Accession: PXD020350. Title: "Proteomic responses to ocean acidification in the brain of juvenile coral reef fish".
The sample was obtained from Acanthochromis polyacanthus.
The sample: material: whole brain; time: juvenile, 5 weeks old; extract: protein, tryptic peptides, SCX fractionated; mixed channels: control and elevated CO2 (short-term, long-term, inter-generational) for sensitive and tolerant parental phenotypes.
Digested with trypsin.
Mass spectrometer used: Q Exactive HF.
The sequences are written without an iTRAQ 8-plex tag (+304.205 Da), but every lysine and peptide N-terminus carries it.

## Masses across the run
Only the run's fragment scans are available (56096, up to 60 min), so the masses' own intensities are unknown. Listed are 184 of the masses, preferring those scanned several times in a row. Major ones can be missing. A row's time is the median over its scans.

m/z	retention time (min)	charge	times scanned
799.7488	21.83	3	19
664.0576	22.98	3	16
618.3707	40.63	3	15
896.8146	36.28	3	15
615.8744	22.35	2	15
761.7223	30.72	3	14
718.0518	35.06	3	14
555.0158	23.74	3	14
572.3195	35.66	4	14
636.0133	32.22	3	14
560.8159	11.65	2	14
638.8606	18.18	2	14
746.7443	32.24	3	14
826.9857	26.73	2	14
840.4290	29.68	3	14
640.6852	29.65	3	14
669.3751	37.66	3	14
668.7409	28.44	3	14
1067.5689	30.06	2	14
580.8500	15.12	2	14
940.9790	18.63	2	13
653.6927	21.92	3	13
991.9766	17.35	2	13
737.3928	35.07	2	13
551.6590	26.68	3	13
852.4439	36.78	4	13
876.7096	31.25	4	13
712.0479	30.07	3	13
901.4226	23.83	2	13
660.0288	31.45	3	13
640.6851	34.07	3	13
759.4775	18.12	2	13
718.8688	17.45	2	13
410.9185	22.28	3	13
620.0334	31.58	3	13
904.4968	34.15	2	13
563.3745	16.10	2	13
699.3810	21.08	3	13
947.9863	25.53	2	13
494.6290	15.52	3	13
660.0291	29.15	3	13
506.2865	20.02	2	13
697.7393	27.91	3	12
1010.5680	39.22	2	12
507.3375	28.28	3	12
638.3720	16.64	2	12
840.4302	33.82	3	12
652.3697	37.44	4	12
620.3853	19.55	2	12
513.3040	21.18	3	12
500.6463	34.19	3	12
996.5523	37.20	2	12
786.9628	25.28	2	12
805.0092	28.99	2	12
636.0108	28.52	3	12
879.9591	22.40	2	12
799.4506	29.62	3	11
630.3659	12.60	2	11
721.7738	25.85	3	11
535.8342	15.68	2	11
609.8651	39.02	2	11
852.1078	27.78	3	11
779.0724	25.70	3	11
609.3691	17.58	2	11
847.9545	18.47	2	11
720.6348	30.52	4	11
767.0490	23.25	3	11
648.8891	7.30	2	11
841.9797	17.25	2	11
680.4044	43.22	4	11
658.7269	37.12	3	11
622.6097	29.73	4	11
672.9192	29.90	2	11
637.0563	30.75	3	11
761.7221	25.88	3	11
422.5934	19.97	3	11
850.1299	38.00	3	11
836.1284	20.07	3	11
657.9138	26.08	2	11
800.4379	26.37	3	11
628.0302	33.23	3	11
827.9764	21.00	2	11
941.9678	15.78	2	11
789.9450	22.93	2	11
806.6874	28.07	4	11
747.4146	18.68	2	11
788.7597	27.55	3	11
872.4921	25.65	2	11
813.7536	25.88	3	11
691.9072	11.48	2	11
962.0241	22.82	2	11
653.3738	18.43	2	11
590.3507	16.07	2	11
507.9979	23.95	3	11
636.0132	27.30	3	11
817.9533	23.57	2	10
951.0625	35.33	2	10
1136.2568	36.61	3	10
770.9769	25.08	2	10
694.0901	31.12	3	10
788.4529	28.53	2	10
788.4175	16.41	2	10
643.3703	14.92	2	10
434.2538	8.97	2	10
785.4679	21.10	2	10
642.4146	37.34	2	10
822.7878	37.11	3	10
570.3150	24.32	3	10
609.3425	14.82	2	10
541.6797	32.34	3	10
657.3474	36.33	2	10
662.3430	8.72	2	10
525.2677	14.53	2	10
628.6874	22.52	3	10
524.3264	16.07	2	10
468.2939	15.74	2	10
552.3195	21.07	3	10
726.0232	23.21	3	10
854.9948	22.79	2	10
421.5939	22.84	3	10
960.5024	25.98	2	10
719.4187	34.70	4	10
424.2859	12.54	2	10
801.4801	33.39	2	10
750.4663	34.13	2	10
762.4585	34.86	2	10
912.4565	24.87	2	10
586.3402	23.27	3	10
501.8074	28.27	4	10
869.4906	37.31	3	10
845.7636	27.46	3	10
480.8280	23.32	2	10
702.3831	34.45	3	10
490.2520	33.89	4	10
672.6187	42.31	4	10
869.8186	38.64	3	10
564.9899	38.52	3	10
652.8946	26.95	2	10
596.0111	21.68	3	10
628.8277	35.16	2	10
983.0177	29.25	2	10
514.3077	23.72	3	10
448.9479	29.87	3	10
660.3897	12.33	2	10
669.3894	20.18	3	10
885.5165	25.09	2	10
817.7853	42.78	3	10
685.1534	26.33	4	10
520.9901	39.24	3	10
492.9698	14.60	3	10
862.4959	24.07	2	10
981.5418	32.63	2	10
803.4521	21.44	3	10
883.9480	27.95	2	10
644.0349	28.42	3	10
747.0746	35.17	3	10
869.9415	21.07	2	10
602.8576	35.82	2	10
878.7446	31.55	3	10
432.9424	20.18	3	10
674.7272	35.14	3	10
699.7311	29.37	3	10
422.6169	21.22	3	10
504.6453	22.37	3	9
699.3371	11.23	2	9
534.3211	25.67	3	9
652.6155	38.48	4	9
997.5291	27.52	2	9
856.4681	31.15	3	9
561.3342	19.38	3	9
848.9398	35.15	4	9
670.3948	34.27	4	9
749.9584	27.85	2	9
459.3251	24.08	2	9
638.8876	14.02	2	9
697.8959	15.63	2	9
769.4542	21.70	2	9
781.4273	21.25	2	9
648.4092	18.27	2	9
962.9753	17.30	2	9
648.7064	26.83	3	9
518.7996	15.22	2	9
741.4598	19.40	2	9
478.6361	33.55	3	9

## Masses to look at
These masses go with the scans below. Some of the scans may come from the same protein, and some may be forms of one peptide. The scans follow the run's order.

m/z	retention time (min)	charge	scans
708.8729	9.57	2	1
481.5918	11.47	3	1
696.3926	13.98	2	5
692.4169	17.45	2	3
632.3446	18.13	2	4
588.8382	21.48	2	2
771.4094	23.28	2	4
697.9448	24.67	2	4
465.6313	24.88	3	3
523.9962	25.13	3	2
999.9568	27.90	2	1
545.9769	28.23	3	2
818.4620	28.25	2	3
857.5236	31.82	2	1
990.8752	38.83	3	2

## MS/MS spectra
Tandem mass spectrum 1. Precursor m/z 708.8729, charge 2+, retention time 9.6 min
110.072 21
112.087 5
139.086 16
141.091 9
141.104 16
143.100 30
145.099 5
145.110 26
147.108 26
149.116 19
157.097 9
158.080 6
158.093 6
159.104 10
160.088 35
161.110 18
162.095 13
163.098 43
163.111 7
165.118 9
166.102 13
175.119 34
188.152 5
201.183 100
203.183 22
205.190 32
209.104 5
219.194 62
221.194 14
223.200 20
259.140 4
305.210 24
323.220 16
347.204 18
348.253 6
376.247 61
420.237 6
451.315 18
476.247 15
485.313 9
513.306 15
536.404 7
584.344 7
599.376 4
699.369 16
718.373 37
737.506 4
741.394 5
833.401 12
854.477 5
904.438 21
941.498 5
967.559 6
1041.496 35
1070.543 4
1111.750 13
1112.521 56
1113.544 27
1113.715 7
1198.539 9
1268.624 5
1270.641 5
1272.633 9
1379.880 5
First choice: AHADLEEATR, probability 99%
Peak labels:
- imm(H), 110.072
- imm(R-NH3), 112.087
- y1-NH3, 158.093
- y1, 175.119
- y2-NH3, 259.140
- whole tag, 305.210
- y3, 347.204
- a1, 348.253
- b1, 376.247
- y4, 476.247
- a2, 485.313
- b2, 513.306
- b3, 584.344
- b4, 699.369
- y6, 718.373
- y7, 833.401
- y8, 904.438
- b6, 941.498
- y9, 1041.496
- b7, 1070.543

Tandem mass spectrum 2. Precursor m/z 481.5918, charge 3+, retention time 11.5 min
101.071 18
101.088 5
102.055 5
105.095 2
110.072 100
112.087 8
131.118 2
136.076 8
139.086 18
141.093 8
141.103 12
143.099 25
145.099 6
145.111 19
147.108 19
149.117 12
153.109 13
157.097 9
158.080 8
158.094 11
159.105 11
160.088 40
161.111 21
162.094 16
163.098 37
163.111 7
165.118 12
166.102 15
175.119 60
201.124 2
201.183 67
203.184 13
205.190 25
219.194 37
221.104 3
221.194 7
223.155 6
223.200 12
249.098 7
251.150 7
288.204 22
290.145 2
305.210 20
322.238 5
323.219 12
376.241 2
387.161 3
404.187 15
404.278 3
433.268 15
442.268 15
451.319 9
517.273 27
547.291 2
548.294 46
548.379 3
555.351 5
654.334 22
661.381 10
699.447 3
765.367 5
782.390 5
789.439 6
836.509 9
First choice: QDLQHLNDR, probability 99%
Peak labels:
- imm(Q), 101.071
- imm(H), 110.072
- imm(R-NH3), 112.087
- y1-NH3, 158.094
- y1, 175.119
- y2, 290.145
- whole tag, 305.210
- y3-NH3, 387.161
- y3, 404.187
- b1, 433.268
- y4, 517.273
- b2, 548.294
- y5, 654.334
- b3, 661.381
- y6-NH3, 765.367
- y6, 782.390
- b4, 789.439

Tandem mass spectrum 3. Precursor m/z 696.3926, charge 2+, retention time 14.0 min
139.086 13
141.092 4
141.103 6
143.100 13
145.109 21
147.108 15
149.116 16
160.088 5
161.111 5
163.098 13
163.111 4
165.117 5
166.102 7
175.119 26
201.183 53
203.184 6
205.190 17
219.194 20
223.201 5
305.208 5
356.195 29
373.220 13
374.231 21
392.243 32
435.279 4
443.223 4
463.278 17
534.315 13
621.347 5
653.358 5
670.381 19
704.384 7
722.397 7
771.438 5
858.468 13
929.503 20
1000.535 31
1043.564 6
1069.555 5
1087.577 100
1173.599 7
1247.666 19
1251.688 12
First choice: SAASTPLSPTR, probability 99%
Peak labels:
- y1, 175.119
- y3-NH3, 356.195
- y3, 373.220
- b1, 392.243
- a2, 435.279
- y4-NH3, 443.223
- b2, 463.278
- b3, 534.315
- b4, 621.347
- y6-NH3, 653.358
- y6, 670.381
- b5-H2O, 704.384
- b5, 722.397
- y7, 771.438
- y8, 858.468
- y9, 929.503
- y10, 1000.535

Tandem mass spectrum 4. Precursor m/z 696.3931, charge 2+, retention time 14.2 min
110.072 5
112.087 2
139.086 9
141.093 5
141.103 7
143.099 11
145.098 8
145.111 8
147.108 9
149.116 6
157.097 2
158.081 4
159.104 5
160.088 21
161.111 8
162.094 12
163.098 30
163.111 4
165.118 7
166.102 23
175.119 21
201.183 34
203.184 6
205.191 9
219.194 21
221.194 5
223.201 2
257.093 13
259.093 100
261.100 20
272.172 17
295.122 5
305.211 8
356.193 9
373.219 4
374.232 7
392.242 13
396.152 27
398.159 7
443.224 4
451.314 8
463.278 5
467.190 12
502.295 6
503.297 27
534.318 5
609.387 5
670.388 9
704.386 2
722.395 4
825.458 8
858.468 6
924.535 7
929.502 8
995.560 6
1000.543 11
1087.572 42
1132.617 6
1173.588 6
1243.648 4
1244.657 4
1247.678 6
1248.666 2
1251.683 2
Same precursor as scan 3 and at about the same time. Shared peaks include that scan's b3, b5, y1, y3, y6, y8, y9 and y10.
First choice: SAASTPLSPTR, probability 90%
Peak labels:
- imm(R-NH3), 112.087
- y1, 175.119
- whole tag, 305.211
- y3-NH3, 356.193
- y3, 373.219
- b1, 392.242
- y4-NH3, 443.224
- b2, 463.278
- b3, 534.318
- y6, 670.388
- b5-H2O, 704.386
- b5, 722.395
- y8, 858.468
- y9, 929.502
- y10, 1000.543

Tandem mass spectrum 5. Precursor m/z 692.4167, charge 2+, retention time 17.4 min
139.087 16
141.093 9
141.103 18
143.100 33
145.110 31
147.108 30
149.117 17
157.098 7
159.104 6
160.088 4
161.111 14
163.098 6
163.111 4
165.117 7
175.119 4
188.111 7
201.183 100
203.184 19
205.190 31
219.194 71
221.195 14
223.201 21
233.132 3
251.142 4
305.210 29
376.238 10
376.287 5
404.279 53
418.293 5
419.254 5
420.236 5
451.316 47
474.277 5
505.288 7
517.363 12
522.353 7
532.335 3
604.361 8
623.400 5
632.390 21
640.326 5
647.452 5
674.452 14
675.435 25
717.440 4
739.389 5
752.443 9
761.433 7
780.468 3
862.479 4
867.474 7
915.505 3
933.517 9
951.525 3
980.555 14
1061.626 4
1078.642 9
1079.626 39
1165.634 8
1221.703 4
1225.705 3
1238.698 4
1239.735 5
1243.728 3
First choice: VLDETAK, probability 99%
Peak labels:
- whole tag, 305.210
- a1, 376.287
- b1, 404.279
- y1, 451.316
- b2, 517.363
- y2, 522.353
- y3, 623.400
- b3, 632.390
- y4, 752.443
- b4, 761.433
- b5, 862.479
- y5, 867.474
- b6-H2O, 915.505
- b6, 933.517
- y6, 980.555

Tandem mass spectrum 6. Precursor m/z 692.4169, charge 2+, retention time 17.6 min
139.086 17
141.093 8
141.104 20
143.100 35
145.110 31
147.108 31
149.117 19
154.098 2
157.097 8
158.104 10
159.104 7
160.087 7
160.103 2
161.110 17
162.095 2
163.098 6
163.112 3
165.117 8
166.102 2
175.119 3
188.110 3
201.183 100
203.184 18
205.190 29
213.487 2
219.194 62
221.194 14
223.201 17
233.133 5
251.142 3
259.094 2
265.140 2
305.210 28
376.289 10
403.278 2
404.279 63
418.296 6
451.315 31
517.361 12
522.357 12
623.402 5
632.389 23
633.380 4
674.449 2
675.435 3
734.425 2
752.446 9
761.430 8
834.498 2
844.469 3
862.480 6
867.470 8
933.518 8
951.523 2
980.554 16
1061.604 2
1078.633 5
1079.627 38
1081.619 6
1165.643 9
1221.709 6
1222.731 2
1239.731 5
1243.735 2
The same precursor as scan 5 and at about the same time. The peaks in common include scan 5's b5, b6, y1, y2, y3, y4, y5 and y6.
First choice: VLDETAK, probability 99%
Peak labels:
- whole tag, 305.210
- a1, 376.289
- b1, 404.279
- y1, 451.315
- b2, 517.361
- y2, 522.357
- y3, 623.402
- b3, 632.389
- y4-H2O, 734.425
- y4, 752.446
- b4, 761.430
- b5-H2O, 844.469
- b5, 862.480
- y5, 867.470
- b6, 933.518
- y6, 980.554

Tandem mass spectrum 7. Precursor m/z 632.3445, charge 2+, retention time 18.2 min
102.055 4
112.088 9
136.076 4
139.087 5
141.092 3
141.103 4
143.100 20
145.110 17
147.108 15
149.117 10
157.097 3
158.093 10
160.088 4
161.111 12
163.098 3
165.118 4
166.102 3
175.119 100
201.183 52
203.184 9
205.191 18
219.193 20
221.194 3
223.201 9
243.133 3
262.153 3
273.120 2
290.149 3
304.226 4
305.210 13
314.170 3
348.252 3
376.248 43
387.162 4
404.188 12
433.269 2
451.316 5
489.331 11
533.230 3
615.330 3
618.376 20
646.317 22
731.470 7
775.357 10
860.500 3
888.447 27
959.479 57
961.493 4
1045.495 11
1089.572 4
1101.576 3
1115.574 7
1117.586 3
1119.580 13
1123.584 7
First choice: ALELENDR, probability 99%
Peak labels:
- imm(E), 102.055
- imm(R-NH3), 112.088
- y1-NH3, 158.093
- y1, 175.119
- int. LE, 243.133
- y2-NH3, 273.120
- y2, 290.149
- whole tag, 305.210
- a1, 348.252
- b1, 376.248
- y3-NH3, 387.162
- y3, 404.188
- b2, 489.331
- y4, 533.230
- b3, 618.376
- y5, 646.317
- b4, 731.470
- y6, 775.357
- b5, 860.500
- y7, 888.447
- b7, 1089.572

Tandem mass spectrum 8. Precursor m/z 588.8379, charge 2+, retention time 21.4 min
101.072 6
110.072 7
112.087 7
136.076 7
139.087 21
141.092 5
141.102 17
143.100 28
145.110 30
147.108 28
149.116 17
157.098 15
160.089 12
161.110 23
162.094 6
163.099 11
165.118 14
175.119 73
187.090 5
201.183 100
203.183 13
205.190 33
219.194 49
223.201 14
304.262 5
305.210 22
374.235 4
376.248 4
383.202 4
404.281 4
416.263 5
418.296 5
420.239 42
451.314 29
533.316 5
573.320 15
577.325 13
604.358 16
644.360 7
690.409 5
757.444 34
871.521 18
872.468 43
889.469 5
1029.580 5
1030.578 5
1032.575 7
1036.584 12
First choice: DLAPMGIR, probability 98%
Peak labels:
- imm(R-NH3), 112.087
- y1, 175.119
- whole tag, 305.210
- b1, 420.239
- b2, 533.316
- y5, 573.320
- b3, 604.358
- y6, 644.360
- y7, 757.444
- b6, 889.469

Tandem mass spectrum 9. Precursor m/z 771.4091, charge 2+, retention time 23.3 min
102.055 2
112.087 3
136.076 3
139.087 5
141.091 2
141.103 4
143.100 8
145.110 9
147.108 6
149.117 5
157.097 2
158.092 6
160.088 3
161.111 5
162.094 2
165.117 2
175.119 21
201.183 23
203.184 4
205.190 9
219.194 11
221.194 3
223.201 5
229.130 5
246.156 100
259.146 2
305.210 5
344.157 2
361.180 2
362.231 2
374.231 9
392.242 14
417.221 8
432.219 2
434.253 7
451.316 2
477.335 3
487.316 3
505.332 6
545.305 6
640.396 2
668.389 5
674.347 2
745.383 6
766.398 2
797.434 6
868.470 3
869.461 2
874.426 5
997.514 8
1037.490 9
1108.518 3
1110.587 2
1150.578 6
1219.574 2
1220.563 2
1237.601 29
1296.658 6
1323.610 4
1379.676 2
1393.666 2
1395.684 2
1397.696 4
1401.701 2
First choice: SLYEAELADAR, probability 99%
Peak labels:
- imm(E), 102.055
- imm(R-NH3), 112.087
- imm(Y), 136.076
- y1-NH3, 158.092
- y1, 175.119
- y2-NH3, 229.130
- y2, 246.156
- whole tag, 305.210
- y3-NH3, 344.157
- y3, 361.180
- b1, 392.242
- y4, 432.219
- a2, 477.335
- b2-H2O, 487.316
- b2, 505.332
- y5, 545.305
- a3, 640.396
- b3, 668.389
- y6, 674.347
- y7, 745.383
- b4, 797.434
- b5, 868.470
- y8, 874.426
- b6, 997.514
- y9, 1037.490
- b7, 1110.587
- y10, 1150.578
- b9, 1296.658

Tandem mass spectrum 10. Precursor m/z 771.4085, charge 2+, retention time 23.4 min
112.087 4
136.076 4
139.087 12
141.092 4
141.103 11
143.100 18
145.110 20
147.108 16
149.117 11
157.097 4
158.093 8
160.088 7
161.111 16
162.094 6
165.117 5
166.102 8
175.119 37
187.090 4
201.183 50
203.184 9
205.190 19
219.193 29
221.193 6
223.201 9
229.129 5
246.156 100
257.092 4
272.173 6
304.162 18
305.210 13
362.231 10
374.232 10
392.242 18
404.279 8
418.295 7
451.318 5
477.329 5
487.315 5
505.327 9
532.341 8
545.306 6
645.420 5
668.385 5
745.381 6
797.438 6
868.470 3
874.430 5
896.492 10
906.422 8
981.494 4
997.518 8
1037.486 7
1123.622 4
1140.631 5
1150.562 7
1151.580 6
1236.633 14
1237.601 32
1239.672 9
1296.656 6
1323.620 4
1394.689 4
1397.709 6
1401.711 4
Same precursor as scan 9 and at about the same time. Recurring here: scan 9's b9, y1, y2, y5, y7, y8, y9 and y10.
First choice: SLYEAELADAR, probability 99%
Peak labels:
- imm(R-NH3), 112.087
- imm(Y), 136.076
- y1-NH3, 158.093
- y1, 175.119
- y2-NH3, 229.129
- y2, 246.156
- whole tag, 305.210
- b1, 392.242
- a2, 477.329
- b2-H2O, 487.315
- b2, 505.327
- y5, 545.306
- b3, 668.385
- y7, 745.381
- b4, 797.438
- b5, 868.470
- y8, 874.430
- b6, 997.518
- y9, 1037.486
- y10, 1150.562
- b9, 1296.656

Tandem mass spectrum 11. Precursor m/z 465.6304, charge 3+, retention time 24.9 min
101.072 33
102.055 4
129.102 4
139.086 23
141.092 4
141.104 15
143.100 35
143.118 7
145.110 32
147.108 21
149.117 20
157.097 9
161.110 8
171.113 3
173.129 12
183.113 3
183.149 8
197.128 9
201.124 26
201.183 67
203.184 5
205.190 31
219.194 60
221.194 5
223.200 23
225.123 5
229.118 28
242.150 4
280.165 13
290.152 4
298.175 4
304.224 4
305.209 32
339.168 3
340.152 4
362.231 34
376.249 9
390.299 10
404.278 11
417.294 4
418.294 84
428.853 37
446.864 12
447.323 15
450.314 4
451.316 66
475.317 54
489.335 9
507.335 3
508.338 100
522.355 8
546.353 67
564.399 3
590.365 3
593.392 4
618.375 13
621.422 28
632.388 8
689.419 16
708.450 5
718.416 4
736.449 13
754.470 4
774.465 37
First choice: LQIDLGK, probability 99%
Peak labels:
- imm(Q), 101.072
- whole tag, 305.209
- a1, 390.299
- b1, 418.294
- y1, 451.316
- y2, 508.338
- b2, 546.353
- y3, 621.422
- y4, 736.449
- b4, 774.465

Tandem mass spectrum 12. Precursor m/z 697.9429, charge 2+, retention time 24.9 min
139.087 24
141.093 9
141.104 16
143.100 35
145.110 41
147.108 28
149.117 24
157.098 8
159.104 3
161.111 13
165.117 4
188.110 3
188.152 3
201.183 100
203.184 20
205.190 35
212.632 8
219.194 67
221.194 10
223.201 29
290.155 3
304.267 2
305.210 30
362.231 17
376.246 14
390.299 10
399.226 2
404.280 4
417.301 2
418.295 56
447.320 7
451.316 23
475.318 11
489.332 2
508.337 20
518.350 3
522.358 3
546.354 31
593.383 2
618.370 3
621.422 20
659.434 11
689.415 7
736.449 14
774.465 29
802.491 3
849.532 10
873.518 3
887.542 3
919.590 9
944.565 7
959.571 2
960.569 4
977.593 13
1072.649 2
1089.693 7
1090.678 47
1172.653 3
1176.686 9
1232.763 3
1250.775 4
The same neutral mass as scan 11, at another charge and at about the same time. The peaks in common include that scan's b1, b2, b4, y1, y2, y3 and y4.
First choice: LQIDLGK, probability 99%
Peak labels:
- whole tag, 305.210
- a1, 390.299
- b1, 418.295
- y1, 451.316
- y2, 508.337
- b2, 546.354
- y3, 621.422
- b3, 659.434
- y4, 736.449
- b4, 774.465
- y5, 849.532
- b5, 887.542
- b6, 944.565
- y6-H2O, 959.571
- y6-NH3, 960.569
- y6, 977.593

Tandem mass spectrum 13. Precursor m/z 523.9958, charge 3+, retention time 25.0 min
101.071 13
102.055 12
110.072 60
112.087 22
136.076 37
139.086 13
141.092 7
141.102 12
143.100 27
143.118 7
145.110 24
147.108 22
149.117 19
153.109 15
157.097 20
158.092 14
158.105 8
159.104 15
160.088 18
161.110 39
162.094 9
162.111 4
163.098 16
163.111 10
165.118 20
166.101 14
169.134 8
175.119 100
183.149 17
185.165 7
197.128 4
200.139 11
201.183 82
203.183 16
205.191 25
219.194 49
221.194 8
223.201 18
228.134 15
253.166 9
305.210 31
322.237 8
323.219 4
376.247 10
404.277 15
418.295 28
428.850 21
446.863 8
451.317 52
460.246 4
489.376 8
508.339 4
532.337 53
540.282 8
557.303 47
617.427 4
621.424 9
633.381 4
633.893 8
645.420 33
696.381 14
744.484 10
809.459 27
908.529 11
First choice: LNLVIRPVGER, probability 99%
Peak labels:
- imm(E), 102.055
- imm(R-NH3), 112.087
- y1-NH3, 158.092
- y1, 175.119
- whole tag, 305.210
- b1, 418.295
- y4, 460.246
- b2, 532.337
- y5-NH3, 540.282
- y5, 557.303
- a3, 617.427
- b3, 645.420
- y6-NH3, 696.381
- b4, 744.484
- y7-NH3, 809.459
- y8-NH3, 908.529

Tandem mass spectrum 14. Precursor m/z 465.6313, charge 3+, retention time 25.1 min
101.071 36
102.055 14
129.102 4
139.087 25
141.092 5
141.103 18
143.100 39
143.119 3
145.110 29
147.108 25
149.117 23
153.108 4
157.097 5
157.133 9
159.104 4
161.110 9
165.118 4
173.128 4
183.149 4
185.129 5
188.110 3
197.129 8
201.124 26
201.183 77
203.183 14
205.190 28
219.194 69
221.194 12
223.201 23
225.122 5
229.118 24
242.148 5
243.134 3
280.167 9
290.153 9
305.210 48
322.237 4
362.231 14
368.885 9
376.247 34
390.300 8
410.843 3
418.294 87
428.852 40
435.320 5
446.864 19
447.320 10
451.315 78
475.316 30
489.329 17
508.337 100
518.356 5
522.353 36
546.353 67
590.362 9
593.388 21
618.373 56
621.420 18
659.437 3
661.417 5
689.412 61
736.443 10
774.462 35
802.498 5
The same neutral mass as scan 12, in a different charge state and at about the same time. The peaks in common include scan 12's b1, b2, b3, b4, y1, y2, y3 and y4.
First choice: LQIDLGK, probability 99%
Peak labels:
- imm(Q), 101.071
- whole tag, 305.210
- a1, 390.300
- b1, 418.294
- y1, 451.315
- y2, 508.337
- a2, 518.356
- b2, 546.353
- y3, 621.420
- b3, 659.437
- y4, 736.443
- b4, 774.462

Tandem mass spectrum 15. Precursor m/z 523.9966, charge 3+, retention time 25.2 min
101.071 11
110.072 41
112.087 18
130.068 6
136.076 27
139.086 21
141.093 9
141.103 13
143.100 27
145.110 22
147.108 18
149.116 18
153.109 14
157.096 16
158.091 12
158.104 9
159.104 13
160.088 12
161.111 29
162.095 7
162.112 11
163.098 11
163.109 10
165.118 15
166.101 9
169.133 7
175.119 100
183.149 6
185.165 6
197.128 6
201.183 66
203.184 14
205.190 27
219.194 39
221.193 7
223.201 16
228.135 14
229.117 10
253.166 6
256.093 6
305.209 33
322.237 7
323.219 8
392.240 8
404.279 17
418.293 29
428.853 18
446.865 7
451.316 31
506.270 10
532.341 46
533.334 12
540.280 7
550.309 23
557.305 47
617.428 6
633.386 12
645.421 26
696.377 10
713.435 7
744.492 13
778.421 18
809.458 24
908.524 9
The same precursor as scan 13 and at about the same time. The peaks in common include scan 13's b1, b2, b3, b4, y1 and y5.
First choice: LNLVIRPVGER, probability 99%
Peak labels:
- imm(R-NH3), 112.087
- y1-NH3, 158.091
- y1, 175.119
- b1, 418.293
- b2, 532.341
- y5-NH3, 540.280
- y5, 557.305
- a3, 617.428
- b3, 645.421
- y6-NH3, 696.377
- b4, 744.492
- y7-NH3, 809.458
- y8-NH3, 908.524

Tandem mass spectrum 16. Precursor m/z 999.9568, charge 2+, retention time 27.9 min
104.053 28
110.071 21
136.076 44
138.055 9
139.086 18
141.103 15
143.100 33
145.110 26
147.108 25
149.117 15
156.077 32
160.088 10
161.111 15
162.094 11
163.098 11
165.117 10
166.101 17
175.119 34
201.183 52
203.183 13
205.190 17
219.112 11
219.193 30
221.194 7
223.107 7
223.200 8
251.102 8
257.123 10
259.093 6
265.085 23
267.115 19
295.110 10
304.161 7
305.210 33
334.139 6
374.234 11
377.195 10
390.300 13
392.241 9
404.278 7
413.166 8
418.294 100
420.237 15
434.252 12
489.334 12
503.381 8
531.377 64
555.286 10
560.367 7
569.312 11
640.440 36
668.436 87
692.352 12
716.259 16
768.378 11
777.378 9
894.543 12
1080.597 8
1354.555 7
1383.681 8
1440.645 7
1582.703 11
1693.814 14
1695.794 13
First choice: LLHPEGEGMDTSYMD, probability 99%
Peak labels:
- imm(M), 104.053
- imm(H), 110.071
- imm(Y), 136.076
- int. SY-CO, 223.107
- int. SY, 251.102
- y2, 265.085
- int. YM-CO, 267.115
- int. YM, 295.110
- whole tag, 305.210
- a1, 390.300
- int. PEGE, 413.166
- b1, 418.294
- a2, 503.381
- b2, 531.377
- b8++, 569.312
- a3, 640.440
- b3, 668.436
- b10++, 692.352
- b12-H2O++, 777.378
- b5, 894.543
- b7, 1080.597
- b10, 1383.681

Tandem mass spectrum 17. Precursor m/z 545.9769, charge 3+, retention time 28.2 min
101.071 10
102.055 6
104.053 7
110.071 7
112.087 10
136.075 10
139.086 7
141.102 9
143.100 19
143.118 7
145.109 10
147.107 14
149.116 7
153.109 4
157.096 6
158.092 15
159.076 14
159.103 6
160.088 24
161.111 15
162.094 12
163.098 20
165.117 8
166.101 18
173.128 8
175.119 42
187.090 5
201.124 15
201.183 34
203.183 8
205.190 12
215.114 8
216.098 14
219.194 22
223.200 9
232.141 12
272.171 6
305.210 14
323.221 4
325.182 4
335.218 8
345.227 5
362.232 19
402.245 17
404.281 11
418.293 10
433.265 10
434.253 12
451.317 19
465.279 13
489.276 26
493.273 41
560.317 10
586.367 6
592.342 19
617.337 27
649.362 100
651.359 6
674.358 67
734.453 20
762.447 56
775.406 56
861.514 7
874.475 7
First choice: GMVGLVTGGASGLGR, probability 99%
Peak labels:
- imm(M), 104.053
- imm(R-NH3), 112.087
- int. VG, 157.096
- y1-NH3, 158.092
- int. TG, 159.076
- int. VT-CO, 173.128
- y1, 175.119
- int. VT, 201.124
- y2-NH3, 215.114
- int. TGG, 216.098
- y2, 232.141
- whole tag, 305.210
- y3, 345.227
- b1, 362.232
- y4, 402.245
- a2, 465.279
- y5, 489.276
- b2, 493.273
- y6, 560.317
- b3, 592.342
- y7, 617.337
- b4, 649.362
- y8, 674.358
- a5, 734.453
- b5, 762.447
- y9, 775.406
- b6, 861.514
- y10, 874.475

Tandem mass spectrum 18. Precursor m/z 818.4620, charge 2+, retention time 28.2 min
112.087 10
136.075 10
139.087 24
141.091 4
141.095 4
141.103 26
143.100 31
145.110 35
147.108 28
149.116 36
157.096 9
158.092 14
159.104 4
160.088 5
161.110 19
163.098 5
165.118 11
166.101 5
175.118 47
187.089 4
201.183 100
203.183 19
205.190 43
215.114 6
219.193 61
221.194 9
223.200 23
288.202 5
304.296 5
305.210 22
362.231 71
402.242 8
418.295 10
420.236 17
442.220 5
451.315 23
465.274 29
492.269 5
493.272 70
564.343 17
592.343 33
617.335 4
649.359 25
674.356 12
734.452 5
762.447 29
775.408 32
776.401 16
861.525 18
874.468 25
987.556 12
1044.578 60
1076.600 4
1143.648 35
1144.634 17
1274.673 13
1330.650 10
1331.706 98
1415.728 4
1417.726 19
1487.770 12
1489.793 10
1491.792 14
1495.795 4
Same neutral mass as scan 17, in a different charge state and at about the same time. Recurring here: that scan's b5, b6, y1, y4, y7, y8, y9 and y10.
First choice: GMVGLVTGGASGLGR, probability 99%
Peak labels:
- imm(R-NH3), 112.087
- int. VG, 157.096
- y1-NH3, 158.092
- y1, 175.118
- y2-NH3, 215.114
- whole tag, 305.210
- b1, 362.231
- y4, 402.242
- a2, 465.274
- b2, 493.272
- a3, 564.343
- b3, 592.343
- y7, 617.335
- b4, 649.359
- y8, 674.356
- a5, 734.452
- b5, 762.447
- y9, 775.408
- b6, 861.525
- y10, 874.468
- y11, 987.556
- y12, 1044.578
- b9, 1076.600
- y13, 1143.648
- y14, 1274.673

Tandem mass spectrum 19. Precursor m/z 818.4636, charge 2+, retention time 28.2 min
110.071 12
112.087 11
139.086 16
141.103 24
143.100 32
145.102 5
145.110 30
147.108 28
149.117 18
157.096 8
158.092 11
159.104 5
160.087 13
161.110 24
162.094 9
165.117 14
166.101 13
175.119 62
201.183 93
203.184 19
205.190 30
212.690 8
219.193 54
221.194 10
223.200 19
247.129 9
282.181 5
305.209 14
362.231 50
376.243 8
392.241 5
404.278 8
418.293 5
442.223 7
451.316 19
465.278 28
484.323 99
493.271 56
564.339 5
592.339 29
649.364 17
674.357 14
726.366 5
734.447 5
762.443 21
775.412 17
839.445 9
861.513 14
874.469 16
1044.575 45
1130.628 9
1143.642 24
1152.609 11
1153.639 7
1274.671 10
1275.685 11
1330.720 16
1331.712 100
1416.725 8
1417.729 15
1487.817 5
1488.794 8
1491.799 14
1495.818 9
The same precursor as scan 18 and at about the same time. Shared peaks include that scan's b6, y1, y8, y9, y10, y12, y13 and y14.
First choice: GMVGLVTGGASGLGR, probability 99%
Peak labels:
- imm(R-NH3), 112.087
- y1-NH3, 158.092
- y1, 175.119
- whole tag, 305.209
- b1, 362.231
- a2, 465.278
- b2, 493.271
- a3, 564.339
- b3, 592.339
- b4, 649.364
- y8, 674.357
- a5, 734.447
- b5, 762.443
- y9, 775.412
- b6, 861.513
- y10, 874.469
- y12, 1044.575
- y13, 1143.642
- y14, 1274.671
- y14 iso1, 1275.685

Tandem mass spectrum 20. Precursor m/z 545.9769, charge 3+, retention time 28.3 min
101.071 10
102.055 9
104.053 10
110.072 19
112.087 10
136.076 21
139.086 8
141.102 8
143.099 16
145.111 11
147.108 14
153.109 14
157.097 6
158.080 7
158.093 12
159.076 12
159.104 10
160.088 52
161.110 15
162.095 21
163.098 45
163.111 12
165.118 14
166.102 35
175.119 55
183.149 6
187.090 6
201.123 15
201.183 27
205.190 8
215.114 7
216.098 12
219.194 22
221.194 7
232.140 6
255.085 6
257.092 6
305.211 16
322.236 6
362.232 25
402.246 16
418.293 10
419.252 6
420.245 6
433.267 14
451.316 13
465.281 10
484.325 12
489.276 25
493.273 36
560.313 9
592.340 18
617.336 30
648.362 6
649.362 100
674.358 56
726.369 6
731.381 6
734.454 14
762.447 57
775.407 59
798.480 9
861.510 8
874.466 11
Same precursor as scan 17 and at about the same time. The peaks in common include that scan's y2, y4, y5, y6, y7, y8, y9 and y10.
First choice: GMVGLVTGGASGLGR, probability 99%
Peak labels:
- imm(M), 104.053
- imm(R-NH3), 112.087
- int. VG, 157.097
- y1-NH3, 158.093
- int. TG, 159.076
- y1, 175.119
- int. VT, 201.123
- y2-NH3, 215.114
- int. TGG, 216.098
- y2, 232.140
- whole tag, 305.211
- b1, 362.232
- y4, 402.246
- a2, 465.281
- y5, 489.276
- b2, 493.273
- y6, 560.313
- b3, 592.340
- y7, 617.336
- b4, 649.362
- y8, 674.358
- a5, 734.454
- b5, 762.447
- y9, 775.407
- b6, 861.510
- y10, 874.466

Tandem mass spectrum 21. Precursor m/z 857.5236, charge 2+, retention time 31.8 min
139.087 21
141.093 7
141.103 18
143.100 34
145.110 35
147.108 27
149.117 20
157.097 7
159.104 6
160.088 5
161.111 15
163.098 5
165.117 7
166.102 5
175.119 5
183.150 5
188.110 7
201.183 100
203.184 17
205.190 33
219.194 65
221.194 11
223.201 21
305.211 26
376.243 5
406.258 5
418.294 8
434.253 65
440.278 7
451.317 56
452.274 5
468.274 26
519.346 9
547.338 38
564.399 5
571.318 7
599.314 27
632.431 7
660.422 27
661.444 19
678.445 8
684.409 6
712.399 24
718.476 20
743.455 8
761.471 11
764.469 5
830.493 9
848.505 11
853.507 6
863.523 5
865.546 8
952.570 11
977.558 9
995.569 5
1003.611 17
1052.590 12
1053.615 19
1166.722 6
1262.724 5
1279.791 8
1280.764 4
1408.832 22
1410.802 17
First choice: unknown

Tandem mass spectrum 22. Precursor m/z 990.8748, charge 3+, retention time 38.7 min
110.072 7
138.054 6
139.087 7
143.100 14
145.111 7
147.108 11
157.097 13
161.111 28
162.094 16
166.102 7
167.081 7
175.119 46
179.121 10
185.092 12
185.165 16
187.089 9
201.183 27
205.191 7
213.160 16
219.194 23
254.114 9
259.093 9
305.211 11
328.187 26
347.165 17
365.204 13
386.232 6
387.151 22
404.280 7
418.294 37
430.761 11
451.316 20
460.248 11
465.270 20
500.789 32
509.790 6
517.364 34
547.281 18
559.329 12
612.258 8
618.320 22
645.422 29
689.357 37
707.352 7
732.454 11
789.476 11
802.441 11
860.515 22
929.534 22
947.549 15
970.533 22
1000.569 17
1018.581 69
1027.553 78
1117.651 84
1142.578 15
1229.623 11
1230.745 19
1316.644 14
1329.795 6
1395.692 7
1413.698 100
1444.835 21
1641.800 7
First choice: LVQSGASAVIVDLPSSDGPALAASLGDR, probability 99%
Peak labels:
- int. PS-CO, 157.097
- int. PS-H2O, 167.081
- y1, 175.119
- int. PS, 185.092
- int. VI-CO, 185.165
- int. VI, 213.160
- whole tag, 305.211
- int. IVD, 328.187
- y3, 347.165
- int. PSSD, 387.151
- b1, 418.294
- y4, 460.248
- b2, 517.364
- y5, 547.281
- y6, 618.320
- b3, 645.422
- y7, 689.357
- y15++, 707.352
- b4, 732.454
- b5, 789.476
- y8, 802.441
- b6, 860.515
- b7-H2O, 929.534
- b7, 947.549
- y10, 970.533
- b8-H2O, 1000.569
- b8, 1018.581
- y11, 1027.553
- b9, 1117.651
- y12, 1142.578
- y13, 1229.623
- b10, 1230.745
- y14, 1316.644
- b11, 1329.795
- y15-H2O, 1395.692
- y15, 1413.698
- b12, 1444.835
- y17, 1641.800

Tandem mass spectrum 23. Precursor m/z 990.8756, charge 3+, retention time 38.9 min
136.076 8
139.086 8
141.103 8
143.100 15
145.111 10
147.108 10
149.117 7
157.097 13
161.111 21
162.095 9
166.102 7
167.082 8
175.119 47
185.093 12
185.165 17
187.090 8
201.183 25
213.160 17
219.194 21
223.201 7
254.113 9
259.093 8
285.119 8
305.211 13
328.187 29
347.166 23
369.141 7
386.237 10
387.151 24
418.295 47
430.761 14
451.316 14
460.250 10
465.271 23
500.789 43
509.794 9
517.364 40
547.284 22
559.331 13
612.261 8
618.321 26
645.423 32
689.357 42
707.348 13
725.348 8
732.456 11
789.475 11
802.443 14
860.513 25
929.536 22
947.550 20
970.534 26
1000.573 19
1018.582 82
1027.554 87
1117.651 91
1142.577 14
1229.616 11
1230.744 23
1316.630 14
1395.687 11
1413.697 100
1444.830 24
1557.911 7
Same precursor as scan 22 and at about the same time. Shared peaks include scan 22's y8, y10, y11, y12, y13, y14, y15 and y15++.
First choice: LVQSGASAVIVDLPSSDGPALAASLGDR, probability 99%
Peak labels:
- int. PS-CO, 157.097
- int. PS-H2O, 167.082
- y1, 175.119
- int. PS, 185.093
- int. VI-CO, 185.165
- int. VI, 213.160
- whole tag, 305.211
- int. IVD, 328.187
- y3, 347.166
- int. PSSD, 387.151
- b1, 418.295
- y4, 460.250
- b2, 517.364
- y5, 547.284
- y6, 618.321
- b3, 645.423
- y7, 689.357
- y15++, 707.348
- b4, 732.456
- b5, 789.475
- y8, 802.443
- b6, 860.513
- b7-H2O, 929.536
- b7, 947.550
- y10, 970.534
- b8-H2O, 1000.573
- b8, 1018.582
- y11, 1027.554
- b9, 1117.651
- y12, 1142.577
- y13, 1229.616
- b10, 1230.744
- y14, 1316.630
- y15-H2O, 1395.687
- y15, 1413.697
- b12, 1444.830
- b13, 1557.911

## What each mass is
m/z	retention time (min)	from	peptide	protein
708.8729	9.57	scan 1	AHADLEEATR	Lamin B2 (A0A3Q1FU67)
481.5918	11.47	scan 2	QDLQHLNDR	Lamin B2 (A0A3Q1FU67)
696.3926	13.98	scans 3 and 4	SAASTPLSPTR	Lamin B2 (A0A3Q1FU67)
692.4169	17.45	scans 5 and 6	VLDETAK	Lamin B2 (A0A3Q1FU67)
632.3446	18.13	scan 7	ALELENDR	Lamin B2 (A0A3Q1FU67)
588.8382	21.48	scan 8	DLAPMGIR	3-hydroxyacyl-CoA dehydrogenase type-2 (A0A3Q1HHQ1)
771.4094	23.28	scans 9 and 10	SLYEAELADAR	Lamin B2 (A0A3Q1FU67)
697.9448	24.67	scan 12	LQIDLGK	Lamin B2 (A0A3Q1FU67)
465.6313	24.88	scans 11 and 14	LQIDLGK	Lamin B2 (A0A3Q1FU67)
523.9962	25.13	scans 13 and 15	LNLVIRPVGER	Ubiquitin like 4A (A0A3Q1EY83)
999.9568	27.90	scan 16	LLHPEGEGMDTSYMD	Ubiquitin like 4A (A0A3Q1EY83)
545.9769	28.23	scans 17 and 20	GMVGLVTGGASGLGR	3-hydroxyacyl-CoA dehydrogenase type-2 (A0A3Q1HHQ1)
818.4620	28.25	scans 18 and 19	GMVGLVTGGASGLGR	3-hydroxyacyl-CoA dehydrogenase type-2 (A0A3Q1HHQ1)
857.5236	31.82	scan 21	not assigned	-
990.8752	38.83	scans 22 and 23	LVQSGASAVIVDLPSSDGPALAASLGDR	3-hydroxyacyl-CoA dehydrogenase type-2 (A0A3Q1HHQ1)

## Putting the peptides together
- Scans 1, 2, 3, 4, 5, 6, 7, 9, 10, 11, 12 and 14: 7 peptides of Lamin B2 (A0A3Q1FU67). These scans cover residues 15-25, 33-41, 51-58, 79-89, 91-97 and 102-118 of its 577 residues.
- Scans 8, 17, 18, 19, 20, 22 and 23: 3 peptides of 3-hydroxyacyl-CoA dehydrogenase type-2 (A0A3Q1HHQ1). These scans cover residues 27-41, 47-74 and 202-209 of its 278 residues.
- Scans 13, 15 and 16: 2 peptides of Ubiquitin like 4A (A0A3Q1EY83). These scans cover residues 67-77 and 145-159 of its 159 residues.